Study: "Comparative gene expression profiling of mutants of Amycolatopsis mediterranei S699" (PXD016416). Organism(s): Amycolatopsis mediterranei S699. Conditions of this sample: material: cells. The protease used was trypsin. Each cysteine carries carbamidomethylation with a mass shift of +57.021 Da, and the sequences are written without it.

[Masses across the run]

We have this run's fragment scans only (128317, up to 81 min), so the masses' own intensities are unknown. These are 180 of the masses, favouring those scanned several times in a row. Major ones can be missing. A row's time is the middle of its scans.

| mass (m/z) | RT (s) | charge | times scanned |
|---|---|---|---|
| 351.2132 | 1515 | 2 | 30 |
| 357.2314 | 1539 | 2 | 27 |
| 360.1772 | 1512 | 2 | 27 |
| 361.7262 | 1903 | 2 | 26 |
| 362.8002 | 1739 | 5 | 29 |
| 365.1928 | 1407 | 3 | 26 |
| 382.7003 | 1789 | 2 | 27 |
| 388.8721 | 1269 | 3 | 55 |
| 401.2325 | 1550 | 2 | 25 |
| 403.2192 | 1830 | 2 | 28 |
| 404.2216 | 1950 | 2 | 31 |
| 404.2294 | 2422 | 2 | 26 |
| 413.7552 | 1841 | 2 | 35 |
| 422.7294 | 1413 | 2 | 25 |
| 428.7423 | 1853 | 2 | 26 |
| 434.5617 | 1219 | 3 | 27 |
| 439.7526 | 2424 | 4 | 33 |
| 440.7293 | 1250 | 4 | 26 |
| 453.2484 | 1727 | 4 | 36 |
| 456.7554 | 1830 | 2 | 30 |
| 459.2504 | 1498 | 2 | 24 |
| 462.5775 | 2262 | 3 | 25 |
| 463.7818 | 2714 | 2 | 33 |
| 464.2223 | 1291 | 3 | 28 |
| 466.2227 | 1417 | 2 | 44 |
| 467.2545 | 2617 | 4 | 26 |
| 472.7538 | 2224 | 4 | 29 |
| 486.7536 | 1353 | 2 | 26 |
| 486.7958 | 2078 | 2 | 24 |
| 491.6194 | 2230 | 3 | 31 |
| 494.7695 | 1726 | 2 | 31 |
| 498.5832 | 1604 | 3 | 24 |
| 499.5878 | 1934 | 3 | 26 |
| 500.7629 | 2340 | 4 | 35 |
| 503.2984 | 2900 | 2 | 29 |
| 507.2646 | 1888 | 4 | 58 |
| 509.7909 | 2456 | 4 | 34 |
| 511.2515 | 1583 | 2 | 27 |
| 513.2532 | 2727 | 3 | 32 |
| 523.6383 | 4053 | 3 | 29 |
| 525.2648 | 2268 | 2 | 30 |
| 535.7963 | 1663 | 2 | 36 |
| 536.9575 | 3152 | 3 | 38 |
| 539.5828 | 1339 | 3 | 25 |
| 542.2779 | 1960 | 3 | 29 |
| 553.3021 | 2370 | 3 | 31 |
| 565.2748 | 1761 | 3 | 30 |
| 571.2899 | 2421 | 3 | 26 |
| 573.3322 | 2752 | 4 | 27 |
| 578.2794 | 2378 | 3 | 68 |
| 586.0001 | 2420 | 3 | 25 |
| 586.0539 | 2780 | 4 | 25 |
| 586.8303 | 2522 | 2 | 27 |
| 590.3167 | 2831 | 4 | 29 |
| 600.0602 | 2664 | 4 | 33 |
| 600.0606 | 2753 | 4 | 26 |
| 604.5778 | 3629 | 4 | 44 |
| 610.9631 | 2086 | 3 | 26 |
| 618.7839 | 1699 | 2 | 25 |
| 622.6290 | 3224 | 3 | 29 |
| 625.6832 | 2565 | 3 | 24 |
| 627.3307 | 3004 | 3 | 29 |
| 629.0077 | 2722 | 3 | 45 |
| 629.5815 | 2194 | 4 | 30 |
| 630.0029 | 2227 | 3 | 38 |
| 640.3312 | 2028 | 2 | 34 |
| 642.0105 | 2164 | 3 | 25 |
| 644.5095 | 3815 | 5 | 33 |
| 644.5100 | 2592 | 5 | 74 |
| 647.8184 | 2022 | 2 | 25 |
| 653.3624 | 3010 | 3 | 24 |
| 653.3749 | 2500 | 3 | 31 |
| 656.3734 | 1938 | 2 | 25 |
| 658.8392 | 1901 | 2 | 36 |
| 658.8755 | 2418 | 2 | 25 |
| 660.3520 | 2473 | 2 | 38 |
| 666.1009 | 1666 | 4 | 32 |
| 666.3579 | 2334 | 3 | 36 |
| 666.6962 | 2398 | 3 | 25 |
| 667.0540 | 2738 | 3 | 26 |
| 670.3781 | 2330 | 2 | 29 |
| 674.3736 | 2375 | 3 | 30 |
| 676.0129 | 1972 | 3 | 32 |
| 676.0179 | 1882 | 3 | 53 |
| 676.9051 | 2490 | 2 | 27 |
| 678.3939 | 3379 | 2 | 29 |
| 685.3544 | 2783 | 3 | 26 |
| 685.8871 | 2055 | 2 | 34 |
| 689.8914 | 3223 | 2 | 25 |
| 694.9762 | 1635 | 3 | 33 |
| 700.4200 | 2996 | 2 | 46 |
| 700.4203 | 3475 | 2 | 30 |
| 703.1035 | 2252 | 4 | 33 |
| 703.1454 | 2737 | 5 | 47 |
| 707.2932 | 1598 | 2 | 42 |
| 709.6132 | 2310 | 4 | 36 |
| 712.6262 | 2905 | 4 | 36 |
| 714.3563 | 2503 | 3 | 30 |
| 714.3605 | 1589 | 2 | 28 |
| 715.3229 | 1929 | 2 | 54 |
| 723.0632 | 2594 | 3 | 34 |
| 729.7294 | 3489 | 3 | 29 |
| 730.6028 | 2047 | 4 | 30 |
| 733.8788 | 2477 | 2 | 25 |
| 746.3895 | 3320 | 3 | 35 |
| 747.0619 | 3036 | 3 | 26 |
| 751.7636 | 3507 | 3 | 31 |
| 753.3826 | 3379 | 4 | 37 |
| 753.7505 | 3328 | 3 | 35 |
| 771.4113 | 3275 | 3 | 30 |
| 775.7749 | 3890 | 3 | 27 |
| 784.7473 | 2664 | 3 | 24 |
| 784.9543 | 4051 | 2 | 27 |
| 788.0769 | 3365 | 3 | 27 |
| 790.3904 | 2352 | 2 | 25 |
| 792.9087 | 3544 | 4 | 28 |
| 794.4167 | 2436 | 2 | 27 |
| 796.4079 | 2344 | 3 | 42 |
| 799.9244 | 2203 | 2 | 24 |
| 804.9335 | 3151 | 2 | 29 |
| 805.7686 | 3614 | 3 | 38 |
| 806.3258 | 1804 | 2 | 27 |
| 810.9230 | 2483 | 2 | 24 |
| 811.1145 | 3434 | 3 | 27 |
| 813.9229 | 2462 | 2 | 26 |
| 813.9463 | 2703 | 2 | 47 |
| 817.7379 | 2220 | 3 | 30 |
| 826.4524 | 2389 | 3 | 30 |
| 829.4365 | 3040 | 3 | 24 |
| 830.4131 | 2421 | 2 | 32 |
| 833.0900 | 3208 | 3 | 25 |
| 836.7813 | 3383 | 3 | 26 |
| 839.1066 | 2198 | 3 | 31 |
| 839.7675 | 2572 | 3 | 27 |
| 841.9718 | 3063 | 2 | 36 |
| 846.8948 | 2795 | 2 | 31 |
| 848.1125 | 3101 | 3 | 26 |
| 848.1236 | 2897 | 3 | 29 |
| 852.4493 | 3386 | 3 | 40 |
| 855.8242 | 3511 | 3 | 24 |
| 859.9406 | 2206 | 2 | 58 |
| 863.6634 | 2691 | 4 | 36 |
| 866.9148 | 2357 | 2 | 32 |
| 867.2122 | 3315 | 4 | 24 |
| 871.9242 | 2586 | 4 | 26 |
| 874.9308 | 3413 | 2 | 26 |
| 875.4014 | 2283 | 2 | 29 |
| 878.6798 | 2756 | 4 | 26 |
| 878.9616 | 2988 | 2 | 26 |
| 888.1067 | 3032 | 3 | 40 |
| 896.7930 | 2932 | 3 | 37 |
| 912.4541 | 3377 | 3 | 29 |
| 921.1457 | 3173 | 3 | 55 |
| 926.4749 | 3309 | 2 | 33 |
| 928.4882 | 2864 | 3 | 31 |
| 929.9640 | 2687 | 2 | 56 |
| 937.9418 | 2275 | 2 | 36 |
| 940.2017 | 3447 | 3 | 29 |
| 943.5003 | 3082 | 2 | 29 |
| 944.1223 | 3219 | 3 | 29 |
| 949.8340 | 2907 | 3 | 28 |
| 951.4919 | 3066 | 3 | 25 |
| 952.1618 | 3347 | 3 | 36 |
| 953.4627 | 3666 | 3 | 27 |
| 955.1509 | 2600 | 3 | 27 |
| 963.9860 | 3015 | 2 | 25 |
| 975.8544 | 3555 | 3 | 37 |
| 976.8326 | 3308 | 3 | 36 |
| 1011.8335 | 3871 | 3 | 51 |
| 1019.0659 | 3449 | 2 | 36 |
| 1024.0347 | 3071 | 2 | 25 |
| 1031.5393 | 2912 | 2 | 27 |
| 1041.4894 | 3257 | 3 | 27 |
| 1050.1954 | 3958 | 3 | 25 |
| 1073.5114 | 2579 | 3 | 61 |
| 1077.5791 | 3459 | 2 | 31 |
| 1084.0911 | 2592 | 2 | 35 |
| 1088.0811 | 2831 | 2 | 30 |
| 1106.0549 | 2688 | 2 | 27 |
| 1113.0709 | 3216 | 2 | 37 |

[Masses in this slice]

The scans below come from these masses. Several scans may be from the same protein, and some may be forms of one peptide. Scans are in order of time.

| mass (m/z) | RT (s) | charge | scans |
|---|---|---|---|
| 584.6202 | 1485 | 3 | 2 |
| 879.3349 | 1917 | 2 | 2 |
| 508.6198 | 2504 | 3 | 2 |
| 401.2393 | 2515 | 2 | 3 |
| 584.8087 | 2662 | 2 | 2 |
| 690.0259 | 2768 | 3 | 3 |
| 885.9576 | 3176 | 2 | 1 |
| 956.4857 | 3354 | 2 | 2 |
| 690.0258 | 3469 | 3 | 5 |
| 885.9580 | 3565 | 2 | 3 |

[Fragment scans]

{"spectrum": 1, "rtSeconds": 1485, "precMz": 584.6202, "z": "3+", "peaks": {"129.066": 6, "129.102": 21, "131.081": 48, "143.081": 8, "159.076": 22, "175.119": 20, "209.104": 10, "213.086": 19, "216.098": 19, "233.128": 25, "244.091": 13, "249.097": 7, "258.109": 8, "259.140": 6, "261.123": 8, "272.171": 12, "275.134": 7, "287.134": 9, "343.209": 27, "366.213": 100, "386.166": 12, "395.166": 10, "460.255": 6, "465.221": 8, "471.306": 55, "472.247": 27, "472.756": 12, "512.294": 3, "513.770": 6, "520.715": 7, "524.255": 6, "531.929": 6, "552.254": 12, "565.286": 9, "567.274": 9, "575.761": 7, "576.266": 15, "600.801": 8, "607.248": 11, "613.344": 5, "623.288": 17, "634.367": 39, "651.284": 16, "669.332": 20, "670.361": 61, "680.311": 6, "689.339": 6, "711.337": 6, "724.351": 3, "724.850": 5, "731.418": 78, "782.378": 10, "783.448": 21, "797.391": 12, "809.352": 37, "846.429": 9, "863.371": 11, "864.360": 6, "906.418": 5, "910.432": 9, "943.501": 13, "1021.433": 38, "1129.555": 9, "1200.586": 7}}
Proposed sequence: SAGAQHAGEPDPYKAPR (99%)
Source protein: Ribosome-binding factor A (rbfA, A0A9R0P270)
Fragment matches: 366.213 [y6^2] | 731.418 [y6] | 471.306 [y4] | 131.081 [a2] | 634.367 [y5] | 1021.433 [b11] | 809.352 [b9] | 343.209 [y3] | 233.128 [int(PY-CO)] | 159.076 [b2] | 669.332 [y12^2] | 175.119 [y1] | 213.086 [int(PD)] | 216.098 [b3] | 623.288 [b7] | 943.501 [y8] | 552.254 [b6] | 272.171 [y2] | 797.391 [y15^2] | 395.166 [int(HAGE)] | 209.104 [int(HA)] | 1129.555 [y10] | 565.286 [y10^2] | 287.134 [b4] | 600.801 [y11^2] | 261.123 [int(PY)] | 258.109 [int(AGE)] | 680.311 [b8] | 259.140 [a4] | 524.255 [a6] | 460.255 [int(PYKA)] | 531.929 [y15^3] | 129.066 [int(AG)] | 724.850 [y13-NH3^2] | 724.351 [y13-H2O^2]

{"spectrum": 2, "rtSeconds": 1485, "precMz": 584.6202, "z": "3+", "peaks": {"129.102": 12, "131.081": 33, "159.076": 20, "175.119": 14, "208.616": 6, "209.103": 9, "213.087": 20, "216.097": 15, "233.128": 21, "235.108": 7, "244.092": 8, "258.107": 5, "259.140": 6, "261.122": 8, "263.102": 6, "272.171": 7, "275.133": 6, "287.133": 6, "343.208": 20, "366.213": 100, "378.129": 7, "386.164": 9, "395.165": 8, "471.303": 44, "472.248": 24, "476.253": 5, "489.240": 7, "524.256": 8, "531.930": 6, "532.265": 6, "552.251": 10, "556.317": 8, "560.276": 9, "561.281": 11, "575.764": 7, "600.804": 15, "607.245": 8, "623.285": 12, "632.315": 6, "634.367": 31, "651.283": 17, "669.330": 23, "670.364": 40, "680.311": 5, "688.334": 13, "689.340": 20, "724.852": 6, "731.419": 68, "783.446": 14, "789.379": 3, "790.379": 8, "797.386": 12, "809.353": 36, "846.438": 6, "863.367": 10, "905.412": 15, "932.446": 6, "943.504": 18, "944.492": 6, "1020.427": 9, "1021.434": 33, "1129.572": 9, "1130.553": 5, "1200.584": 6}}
Same precursor as scan 1 and at about the same time. The peaks in common include that scan's y6, y6^2, y8, y10, y11^2, y12^2, y15^2 and y15^3.
Proposed sequence: SAGAQHAGEPDPYKAPR (99%)
Source protein: Ribosome-binding factor A (rbfA, A0A9R0P270)
Fragment matches: 366.213 [y6^2] | 731.419 [y6] | 471.303 [y4] | 809.353 [b9] | 1021.434 [b11] | 131.081 [a2] | 634.367 [y5] | 472.248 [y8^2] | 669.330 [y12^2] | 233.128 [int(PY-CO)] | 343.208 [y3] | 213.087 [int(PD)] | 159.076 [b2] | 943.504 [y8] | 216.097 [b3] | 600.804 [y11^2] | 175.119 [y1] | 797.386 [y15^2] | 623.285 [b7] | 552.251 [b6] | 1129.572 [y10] | 209.103 [int(HA)] | 395.165 [int(HAGE)] | 524.256 [a6] | 261.122 [int(PY)] | 272.171 [y2] | 532.265 [y15^3+i] | 1200.584 [y11] | 287.133 [b4] | 724.852 [y13-NH3^2] | 531.930 [y15^3] | 259.140 [a4] | 846.438 [y7] | 680.311 [b8] | 258.107 [int(AGE)] | 789.379 [b16^2]

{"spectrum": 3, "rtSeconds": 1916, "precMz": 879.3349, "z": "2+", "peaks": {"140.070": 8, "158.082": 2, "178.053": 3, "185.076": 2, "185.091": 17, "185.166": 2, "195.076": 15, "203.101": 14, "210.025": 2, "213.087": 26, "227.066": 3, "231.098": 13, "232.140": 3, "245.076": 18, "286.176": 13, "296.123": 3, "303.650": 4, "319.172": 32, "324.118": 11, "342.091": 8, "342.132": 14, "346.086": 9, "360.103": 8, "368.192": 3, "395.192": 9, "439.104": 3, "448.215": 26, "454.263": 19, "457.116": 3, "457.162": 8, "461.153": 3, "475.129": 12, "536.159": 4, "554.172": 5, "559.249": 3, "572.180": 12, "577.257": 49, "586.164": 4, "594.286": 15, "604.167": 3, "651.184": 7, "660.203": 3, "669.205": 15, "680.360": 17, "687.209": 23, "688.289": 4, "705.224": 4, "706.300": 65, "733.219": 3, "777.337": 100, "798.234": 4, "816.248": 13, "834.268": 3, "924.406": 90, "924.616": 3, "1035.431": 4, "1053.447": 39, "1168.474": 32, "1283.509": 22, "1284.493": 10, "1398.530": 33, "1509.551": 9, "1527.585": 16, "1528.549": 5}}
Proposed sequence: ETEDDDEFAEEESRG (99%)
Source protein: Ribosome-binding factor A (rbfA, A0A9R0P270)
Fragment matches: 777.337 [y7] | 924.406 [y8] | 706.300 [y6] | 577.257 [y5] | 1053.447 [y9] | 1398.530 [y12] | 319.172 [y3] | 1168.474 [y10] | 448.215 [y4] | 213.087 [b2-H2O] | 687.209 [b6-H2O] | 1283.509 [y11] | 245.076 [int(ED)] | 1527.585 [y13] | 342.132 [b3-H2O] | 203.101 [a2] | 816.248 [b7-H2O] | 231.098 [b2] | 475.129 [int(EDDD)] | 572.180 [b5-H2O] | 1509.551 [y13-H2O] | 346.086 [int(DDD)] | 360.103 [int(EDD)] | 342.091 [int(EDD-H2O)] | 688.289 [y6-H2O] | 1035.431 [y9-H2O] | 705.224 [b6] | 227.066 [int(ED-H2O)] | 461.153 [int(TEDD)] | 232.140 [y2] | 834.268 [b7] | 559.249 [y5-H2O]

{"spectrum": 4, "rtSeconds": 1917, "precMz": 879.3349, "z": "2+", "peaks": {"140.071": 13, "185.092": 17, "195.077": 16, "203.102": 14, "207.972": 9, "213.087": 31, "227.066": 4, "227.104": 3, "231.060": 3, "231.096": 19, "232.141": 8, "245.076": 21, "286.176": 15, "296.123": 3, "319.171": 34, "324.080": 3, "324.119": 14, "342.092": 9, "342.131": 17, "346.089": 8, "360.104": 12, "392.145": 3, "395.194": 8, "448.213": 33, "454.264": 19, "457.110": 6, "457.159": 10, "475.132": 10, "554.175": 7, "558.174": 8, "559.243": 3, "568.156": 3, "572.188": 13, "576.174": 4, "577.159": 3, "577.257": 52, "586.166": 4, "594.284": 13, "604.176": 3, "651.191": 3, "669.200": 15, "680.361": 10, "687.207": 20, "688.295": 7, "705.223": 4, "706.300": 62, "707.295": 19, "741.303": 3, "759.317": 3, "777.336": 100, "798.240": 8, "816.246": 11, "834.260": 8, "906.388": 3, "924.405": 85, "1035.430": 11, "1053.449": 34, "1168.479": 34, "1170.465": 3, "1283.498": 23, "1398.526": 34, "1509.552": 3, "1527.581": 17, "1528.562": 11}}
The same precursor as scan 3 and at about the same time. Recurring here: that scan's y6, y7, y8, y9, y10, y11, y12 and y13.
Proposed sequence: ETEDDDEFAEEESRG (99%)
Source protein: Ribosome-binding factor A (rbfA, A0A9R0P270)
Fragment matches: 777.336 [y7] | 924.405 [y8] | 706.300 [y6] | 577.257 [y5] | 319.171 [y3] | 1168.479 [y10] | 1398.526 [y12] | 1053.449 [y9] | 448.213 [y4] | 213.087 [b2-H2O] | 1283.498 [y11] | 245.076 [int(ED)] | 687.207 [b6-H2O] | 231.096 [b2] | 1527.581 [y13] | 342.131 [b3-H2O] | 203.102 [a2] | 572.188 [b5-H2O] | 360.104 [int(EDD)] | 1035.430 [y9-H2O] | 816.246 [b7-H2O] | 475.132 [int(EDDD)] | 457.159 [b4-H2O] | 342.092 [int(EDD-H2O)] | 232.141 [y2] | 834.260 [b7] | 346.089 [int(DDD)] | 688.295 [y6-H2O] | 705.223 [b6] | 227.066 [int(ED-H2O)] | 392.145 [int(DEF)] | 1509.552 [y13-H2O] | 906.388 [y8-H2O] | 759.317 [y7-H2O] | 231.060 [int(DD)] | 559.243 [y5-H2O]

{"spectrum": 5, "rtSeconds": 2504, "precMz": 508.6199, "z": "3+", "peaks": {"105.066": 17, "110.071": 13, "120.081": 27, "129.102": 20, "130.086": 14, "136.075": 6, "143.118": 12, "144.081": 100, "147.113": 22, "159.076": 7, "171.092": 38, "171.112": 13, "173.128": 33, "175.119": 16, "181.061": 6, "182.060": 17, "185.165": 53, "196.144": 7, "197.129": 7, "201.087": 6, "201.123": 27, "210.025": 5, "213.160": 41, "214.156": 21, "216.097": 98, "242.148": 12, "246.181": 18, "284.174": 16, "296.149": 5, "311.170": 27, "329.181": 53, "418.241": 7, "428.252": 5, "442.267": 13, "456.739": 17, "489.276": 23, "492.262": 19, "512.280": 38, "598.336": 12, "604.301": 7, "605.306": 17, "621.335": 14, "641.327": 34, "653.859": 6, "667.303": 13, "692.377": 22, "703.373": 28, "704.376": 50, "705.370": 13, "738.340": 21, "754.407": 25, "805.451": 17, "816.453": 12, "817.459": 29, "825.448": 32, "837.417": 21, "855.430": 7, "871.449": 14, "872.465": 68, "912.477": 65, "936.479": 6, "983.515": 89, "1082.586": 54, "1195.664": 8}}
Proposed sequence: ISQIVASAIEHEVK (99%)
Source protein: Ribosome-binding factor A (rbfA, A0A9R0P270)
Fragment matches: 983.515 [y9] | 912.477 [y8] | 1082.586 [y10] | 329.181 [b3] | 512.280 [y4] | 641.327 [y5] | 173.128 [a2] | 825.448 [y7] | 201.123 [b2] | 311.170 [b3-H2O] | 754.407 [y6] | 147.113 [y1] | 129.102 [y1-H2O] | 492.262 [y9^2] | 246.181 [y2] | 456.739 [y8^2] | 130.086 [y1-NH3] | 110.071 [immonium H] | 442.267 [b4] | 598.336 [y11^2] | 1195.664 [y11] | 653.859 [y12-NH3^2] | 428.252 [int(SQIV)]

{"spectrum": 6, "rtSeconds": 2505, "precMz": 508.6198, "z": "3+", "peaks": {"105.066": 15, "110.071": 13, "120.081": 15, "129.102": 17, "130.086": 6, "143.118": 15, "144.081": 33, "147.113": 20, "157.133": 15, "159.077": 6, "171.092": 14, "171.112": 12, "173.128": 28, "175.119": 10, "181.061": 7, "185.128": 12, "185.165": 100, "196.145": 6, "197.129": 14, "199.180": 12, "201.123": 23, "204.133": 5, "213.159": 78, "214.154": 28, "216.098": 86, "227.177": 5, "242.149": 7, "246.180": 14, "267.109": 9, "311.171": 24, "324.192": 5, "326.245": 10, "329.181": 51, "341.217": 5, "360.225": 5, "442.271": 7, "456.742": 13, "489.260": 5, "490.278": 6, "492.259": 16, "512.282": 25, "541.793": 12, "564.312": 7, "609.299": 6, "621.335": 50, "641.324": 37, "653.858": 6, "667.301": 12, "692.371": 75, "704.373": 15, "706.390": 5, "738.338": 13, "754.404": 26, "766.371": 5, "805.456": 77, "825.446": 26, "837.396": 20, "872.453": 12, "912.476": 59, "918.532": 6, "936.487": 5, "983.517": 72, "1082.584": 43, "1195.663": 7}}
The same precursor as scan 5 and at about the same time. The peaks in common include scan 5's y6, y7, y8, y8^2, y9, y9^2, y10 and y11.
Proposed sequence: ISQIVASAIEHEVK (99%)
Source protein: Ribosome-binding factor A (rbfA, A0A9R0P270)
Fragment matches: 983.517 [y9] | 912.476 [y8] | 329.181 [b3] | 1082.584 [y10] | 641.324 [y5] | 173.128 [a2] | 825.446 [y7] | 754.404 [y6] | 512.282 [y4] | 311.171 [b3-H2O] | 201.123 [b2] | 147.113 [y1] | 129.102 [y1-H2O] | 492.259 [y9^2] | 246.180 [y2] | 110.071 [immonium H] | 456.742 [y8^2] | 541.793 [y10^2] | 1195.663 [y11] | 653.858 [y12-NH3^2] | 130.086 [y1-NH3] | 341.217 [int(QIV)]

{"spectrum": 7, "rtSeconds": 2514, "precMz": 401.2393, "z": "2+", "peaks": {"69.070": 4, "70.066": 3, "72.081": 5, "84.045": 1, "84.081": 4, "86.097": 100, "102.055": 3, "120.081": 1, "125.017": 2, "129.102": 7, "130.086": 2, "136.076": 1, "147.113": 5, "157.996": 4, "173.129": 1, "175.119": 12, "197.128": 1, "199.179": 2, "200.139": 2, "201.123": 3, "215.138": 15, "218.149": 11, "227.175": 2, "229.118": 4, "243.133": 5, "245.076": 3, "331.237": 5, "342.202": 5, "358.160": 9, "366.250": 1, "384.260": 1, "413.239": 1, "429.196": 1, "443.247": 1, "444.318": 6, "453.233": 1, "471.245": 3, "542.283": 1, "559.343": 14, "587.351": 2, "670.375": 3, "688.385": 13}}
Proposed sequence: IEDLLAK (99%)
Source protein: Ribosome-binding factor A (rbfA, A0A9R0P270)
Fragment matches: 86.097 [immonium L/I] | 215.138 [a2] | 559.343 [y5] | 688.385 [y6] | 218.149 [y2] | 358.160 [b3] | 129.102 [y1-H2O] | 444.318 [y4] | 342.202 [int(DLL)] | 331.237 [y3] | 147.113 [y1] | 243.133 [b2] | 229.118 [int(DL)] | 84.081 [immonium K-NH3] | 245.076 [int(ED)] | 102.055 [immonium E] | 471.245 [b4] | 670.375 [y6-H2O] | 201.123 [y2-NH3] | 227.175 [int(LL)] | 130.086 [y1-NH3] | 199.179 [int(LL-CO)] | 200.139 [y2-H2O] | 453.233 [b4-H2O] | 443.247 [a4] | 413.239 [int(DLLA)] | 84.045 [immonium E-H2O]

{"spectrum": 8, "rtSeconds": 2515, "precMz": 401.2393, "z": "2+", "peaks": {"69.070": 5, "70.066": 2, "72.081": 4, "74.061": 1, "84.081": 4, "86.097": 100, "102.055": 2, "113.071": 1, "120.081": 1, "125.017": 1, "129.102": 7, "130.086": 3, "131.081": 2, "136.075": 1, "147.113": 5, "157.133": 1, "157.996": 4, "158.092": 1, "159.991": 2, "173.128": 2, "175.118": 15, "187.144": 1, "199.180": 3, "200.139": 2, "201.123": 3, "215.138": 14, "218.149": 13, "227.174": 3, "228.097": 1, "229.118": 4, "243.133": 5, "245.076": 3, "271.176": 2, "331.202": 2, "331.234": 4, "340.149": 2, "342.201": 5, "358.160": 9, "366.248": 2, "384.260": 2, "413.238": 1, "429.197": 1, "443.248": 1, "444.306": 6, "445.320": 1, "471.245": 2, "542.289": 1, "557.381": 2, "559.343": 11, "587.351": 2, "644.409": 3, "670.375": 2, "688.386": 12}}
Same precursor as scan 7 and at about the same time. Recurring here: that scan's b2, b3, b4, y1, y2, y3, y5 and y6.
Proposed sequence: IEDLLAK (99%)
Source protein: Ribosome-binding factor A (rbfA, A0A9R0P270)
Fragment matches: 86.097 [immonium L/I] | 215.138 [a2] | 218.149 [y2] | 688.386 [y6] | 559.343 [y5] | 358.160 [b3] | 129.102 [y1-H2O] | 147.113 [y1] | 243.133 [b2] | 342.201 [int(DLL)] | 331.234 [y3] | 229.118 [int(DL)] | 84.081 [immonium K-NH3] | 199.180 [int(LL-CO)] | 245.076 [int(ED)] | 201.123 [y2-NH3] | 227.174 [int(LL)] | 130.086 [y1-NH3] | 471.245 [b4] | 670.375 [y6-H2O] | 102.055 [immonium E] | 200.139 [y2-H2O] | 340.149 [b3-H2O] | 413.238 [int(DLLA)] | 443.248 [a4]

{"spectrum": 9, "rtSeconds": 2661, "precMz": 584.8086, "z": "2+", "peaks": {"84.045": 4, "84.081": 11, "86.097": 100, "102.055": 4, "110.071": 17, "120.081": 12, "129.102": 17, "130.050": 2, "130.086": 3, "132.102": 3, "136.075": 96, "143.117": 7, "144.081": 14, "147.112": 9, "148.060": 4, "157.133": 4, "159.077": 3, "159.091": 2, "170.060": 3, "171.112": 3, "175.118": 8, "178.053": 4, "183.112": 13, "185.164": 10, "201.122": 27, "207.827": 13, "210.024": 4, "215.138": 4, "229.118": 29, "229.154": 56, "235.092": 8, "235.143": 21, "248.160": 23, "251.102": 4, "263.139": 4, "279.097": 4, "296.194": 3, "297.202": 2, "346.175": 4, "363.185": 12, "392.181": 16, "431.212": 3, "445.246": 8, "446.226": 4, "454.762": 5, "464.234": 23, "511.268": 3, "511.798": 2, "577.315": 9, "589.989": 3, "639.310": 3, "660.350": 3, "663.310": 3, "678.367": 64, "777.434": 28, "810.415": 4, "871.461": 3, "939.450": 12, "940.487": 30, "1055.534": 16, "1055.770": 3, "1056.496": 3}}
Proposed sequence: LDYVTITDTK (99%)
Source protein: Ribosome-binding factor A (rbfA, A0A9R0P270)
Fragment matches: 86.097 [immonium L/I] | 136.075 [immonium Y] | 678.367 [y6] | 940.487 [y8] | 229.118 [b2] | 777.434 [y7] | 201.122 [a2] | 464.234 [y4] | 248.160 [y2] | 235.143 [int(YV-CO)] | 129.102 [y1-H2O] | 392.181 [b3] | 1055.534 [y9] | 363.185 [y3] | 84.081 [immonium K-NH3] | 147.112 [y1] | 577.315 [y5] | 263.139 [int(YV)] | 251.102 [int(DY-CO)] | 215.138 [int(TI)] | 446.226 [y4-H2O] | 279.097 [int(DY)] | 660.350 [y6-H2O] | 130.086 [y1-NH3] | 431.212 [int(TITD)]

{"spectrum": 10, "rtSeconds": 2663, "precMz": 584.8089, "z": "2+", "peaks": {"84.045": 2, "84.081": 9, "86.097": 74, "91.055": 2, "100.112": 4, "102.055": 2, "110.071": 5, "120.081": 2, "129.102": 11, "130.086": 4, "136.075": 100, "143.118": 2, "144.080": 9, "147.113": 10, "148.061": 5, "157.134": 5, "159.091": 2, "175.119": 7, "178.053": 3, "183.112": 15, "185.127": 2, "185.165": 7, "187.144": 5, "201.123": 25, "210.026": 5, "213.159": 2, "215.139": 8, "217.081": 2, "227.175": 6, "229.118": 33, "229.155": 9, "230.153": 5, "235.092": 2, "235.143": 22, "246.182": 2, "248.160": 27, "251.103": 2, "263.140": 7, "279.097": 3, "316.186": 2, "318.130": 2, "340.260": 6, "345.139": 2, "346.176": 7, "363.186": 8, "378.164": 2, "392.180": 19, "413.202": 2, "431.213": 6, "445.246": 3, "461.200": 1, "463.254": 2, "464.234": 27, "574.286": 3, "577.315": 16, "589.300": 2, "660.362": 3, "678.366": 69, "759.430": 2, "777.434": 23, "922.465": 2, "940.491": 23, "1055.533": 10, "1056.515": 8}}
The same precursor as scan 9 and at about the same time. The peaks in common include that scan's y1, y2, y3, y4, y5, y6, y7 and y8.
Proposed sequence: LDYVTITDTK (99%)
Source protein: Ribosome-binding factor A (rbfA, A0A9R0P270)
Fragment matches: 136.075 [immonium Y] | 86.097 [immonium L/I] | 678.366 [y6] | 229.118 [b2] | 248.160 [y2] | 464.234 [y4] | 201.123 [a2] | 940.491 [y8] | 777.434 [y7] | 235.143 [int(YV-CO)] | 392.180 [b3] | 577.315 [y5] | 129.102 [y1-H2O] | 147.113 [y1] | 84.081 [immonium K-NH3] | 215.139 [int(TI)] | 363.186 [y3] | 263.140 [int(YV)] | 431.213 [int(TITD)] | 187.144 [int(TI-CO)] | 130.086 [y1-NH3] | 279.097 [int(DY)] | 574.286 [b5-H2O] | 251.103 [int(DY-CO)] | 217.081 [int(TD)] | 318.130 [int(TDT)] | 316.186 [int(TIT)] | 378.164 [int(DYV)] | 759.430 [y7-H2O]

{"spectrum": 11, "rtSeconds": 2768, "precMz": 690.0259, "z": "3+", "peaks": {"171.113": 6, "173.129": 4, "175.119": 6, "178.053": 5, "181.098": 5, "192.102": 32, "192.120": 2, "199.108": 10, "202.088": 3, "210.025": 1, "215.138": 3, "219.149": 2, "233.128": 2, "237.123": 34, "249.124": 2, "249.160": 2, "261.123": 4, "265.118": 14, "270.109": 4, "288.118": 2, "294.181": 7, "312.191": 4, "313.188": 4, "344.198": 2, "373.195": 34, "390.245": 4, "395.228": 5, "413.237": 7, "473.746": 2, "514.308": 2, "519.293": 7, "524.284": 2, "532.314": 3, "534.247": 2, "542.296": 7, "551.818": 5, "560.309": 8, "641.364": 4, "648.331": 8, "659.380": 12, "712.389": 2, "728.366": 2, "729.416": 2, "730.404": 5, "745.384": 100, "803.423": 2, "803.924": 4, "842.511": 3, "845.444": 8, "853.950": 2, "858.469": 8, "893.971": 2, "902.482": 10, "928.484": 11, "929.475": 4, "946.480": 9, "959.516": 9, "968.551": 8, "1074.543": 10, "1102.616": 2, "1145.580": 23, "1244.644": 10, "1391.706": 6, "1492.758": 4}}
Proposed sequence: YTPTLTFVADTIPEESKR (99%)
Source protein: Ribosome-binding factor A (rbfA, A0A9R0P270)
Fragment matches: 745.384 [y6] | 237.123 [a2] | 373.195 [y6^2] | 1145.580 [y10] | 265.118 [b2] | 659.380 [int(PTLTFV)] | 199.108 [int(TP)] | 1074.543 [y9] | 1244.644 [y11] | 902.482 [y16^2] | 959.516 [y8] | 858.469 [y7] | 845.444 [y15-NH3^2] | 560.309 [int(PTLTF)] | 648.331 [y5] | 413.237 [int(TPTL)] | 294.181 [int(PTL-H2O)] | 519.293 [y4] | 171.113 [int(VA)] | 175.119 [y1] | 1391.706 [y12] | 181.098 [int(TP-H2O)] | 312.191 [int(PTL)] | 270.109 [int(ADT-H2O)] | 1492.758 [y13] | 390.245 [y3] | 215.138 [int(TL)] | 249.124 [int(TF)] | 728.366 [y6-NH3] | 803.423 [y14^2] | 893.971 [y16-NH3^2] | 288.118 [int(ADT)] | 853.950 [y15^2]

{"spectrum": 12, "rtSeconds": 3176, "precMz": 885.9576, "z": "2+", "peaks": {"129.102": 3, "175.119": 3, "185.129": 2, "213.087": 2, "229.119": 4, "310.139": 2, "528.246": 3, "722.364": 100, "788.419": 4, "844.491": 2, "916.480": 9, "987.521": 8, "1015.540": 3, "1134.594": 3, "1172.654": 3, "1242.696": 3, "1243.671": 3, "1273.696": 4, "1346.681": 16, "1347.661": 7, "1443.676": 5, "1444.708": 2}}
Proposed sequence: LDVPPDFAGAAAALESAR (90%)
Source protein: Ribosome-binding factor A (rbfA, A0A9R0P270)
Fragment matches: 722.364 [y15^2] | 1346.681 [y14] | 916.480 [y10] | 987.521 [y11] | 229.119 [b2] | 788.419 [y8] | 528.246 [int(PPDFA)] | 1134.594 [y12] | 175.119 [y1] | 213.087 [int(PD)] | 185.129 [int(AL)] | 310.139 [int(PPD)]

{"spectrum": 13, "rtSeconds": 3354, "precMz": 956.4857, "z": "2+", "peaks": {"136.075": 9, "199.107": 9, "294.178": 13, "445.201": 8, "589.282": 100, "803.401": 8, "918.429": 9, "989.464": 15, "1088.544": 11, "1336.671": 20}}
Relative to scan 11, the neutral mass is about 156.10 Da lighter. Moved by the same mass: that scan's y6 to 589.282 (y5 here), y8 to 803.401 (y7 here), y9 to 918.429 (y8 here), y10 to 989.464 (y9 here), y11 to 1088.544 (y10 here).
Proposed sequence: YTPTLTFVADTIPEESK (90%)
Source protein: Ribosome-binding factor A (rbfA, A0A9R0P270)
Fragment matches: 589.282 [y5] | 1336.671 [y12] | 989.464 [y9] | 1088.544 [y10] | 136.075 [immonium Y] | 199.107 [int(TP)] | 918.429 [y8] | 445.201 [b4-H2O] | 803.401 [y7]

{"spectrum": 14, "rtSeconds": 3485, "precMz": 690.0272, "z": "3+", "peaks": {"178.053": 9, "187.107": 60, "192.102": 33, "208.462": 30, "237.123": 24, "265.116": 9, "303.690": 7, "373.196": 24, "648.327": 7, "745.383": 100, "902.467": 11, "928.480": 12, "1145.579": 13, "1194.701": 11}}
The same precursor as scan 11, but 12 min later. Shared peaks include that scan's b2, y5, y6, y6^2, y10 and y16^2.
Proposed sequence: YTPTLTFVADTIPEESKR (60%)
Source protein: Ribosome-binding factor A (rbfA, A0A9R0P270), if the peptide is right
Fragment matches: 745.383 [y6] | 373.196 [y6^2] | 237.123 [a2] | 1145.579 [y10] | 902.467 [y16^2] | 265.116 [b2] | 648.327 [y5]

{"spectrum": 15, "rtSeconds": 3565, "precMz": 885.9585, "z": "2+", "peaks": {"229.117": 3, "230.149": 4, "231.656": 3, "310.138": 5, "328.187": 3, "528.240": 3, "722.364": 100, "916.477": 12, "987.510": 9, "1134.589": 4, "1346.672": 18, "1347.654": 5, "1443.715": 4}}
The same precursor as scan 12, but 6 min later. Recurring here: scan 12's b2, y10, y11, y12, y14 and y15^2.
Proposed sequence: LDVPPDFAGAAAALESAR (90%)
Source protein: Ribosome-binding factor A (rbfA, A0A9R0P270)
Fragment matches: 722.364 [y15^2] | 1346.672 [y14] | 916.477 [y10] | 987.510 [y11] | 310.138 [int(PPD)] | 1443.715 [y15] | 1134.589 [y12] | 229.117 [b2] | 528.240 [int(PPDFA)] | 328.187 [b3]

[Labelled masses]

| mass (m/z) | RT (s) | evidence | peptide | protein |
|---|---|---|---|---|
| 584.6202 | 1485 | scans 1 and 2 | SAGAQHAGEPDPYKAPR | rbfA |
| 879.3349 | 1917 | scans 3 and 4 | ETEDDDEFAEEESRG | rbfA |
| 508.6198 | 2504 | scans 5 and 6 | ISQIVASAIEHEVK | rbfA |
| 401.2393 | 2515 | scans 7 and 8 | IEDLLAK | rbfA |
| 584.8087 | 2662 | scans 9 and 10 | LDYVTITDTK | rbfA |
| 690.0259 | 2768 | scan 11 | YTPTLTFVADTIPEESKR | rbfA |
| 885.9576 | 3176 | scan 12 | LDVPPDFAGAAAALESAR | rbfA |
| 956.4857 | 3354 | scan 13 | YTPTLTFVADTIPEESK | rbfA |
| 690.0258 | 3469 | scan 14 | YTPTLTFVADTIPEESKR (uncertain) | rbfA, if the peptide is right |
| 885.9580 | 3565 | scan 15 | LDVPPDFAGAAAALESAR | rbfA |

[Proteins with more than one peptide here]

- Scans 1, 2, 3, 4, 5, 6, 7, 8, 9, 10, 11, 12, 13 and 15: 8 peptides of Ribosome-binding factor A (rbfA, A0A9R0P270). These scans cover residues 14-27, 31-40, 59-76, 91-115 and 127-158 of its 158 residues. Scan 14 may belong here too.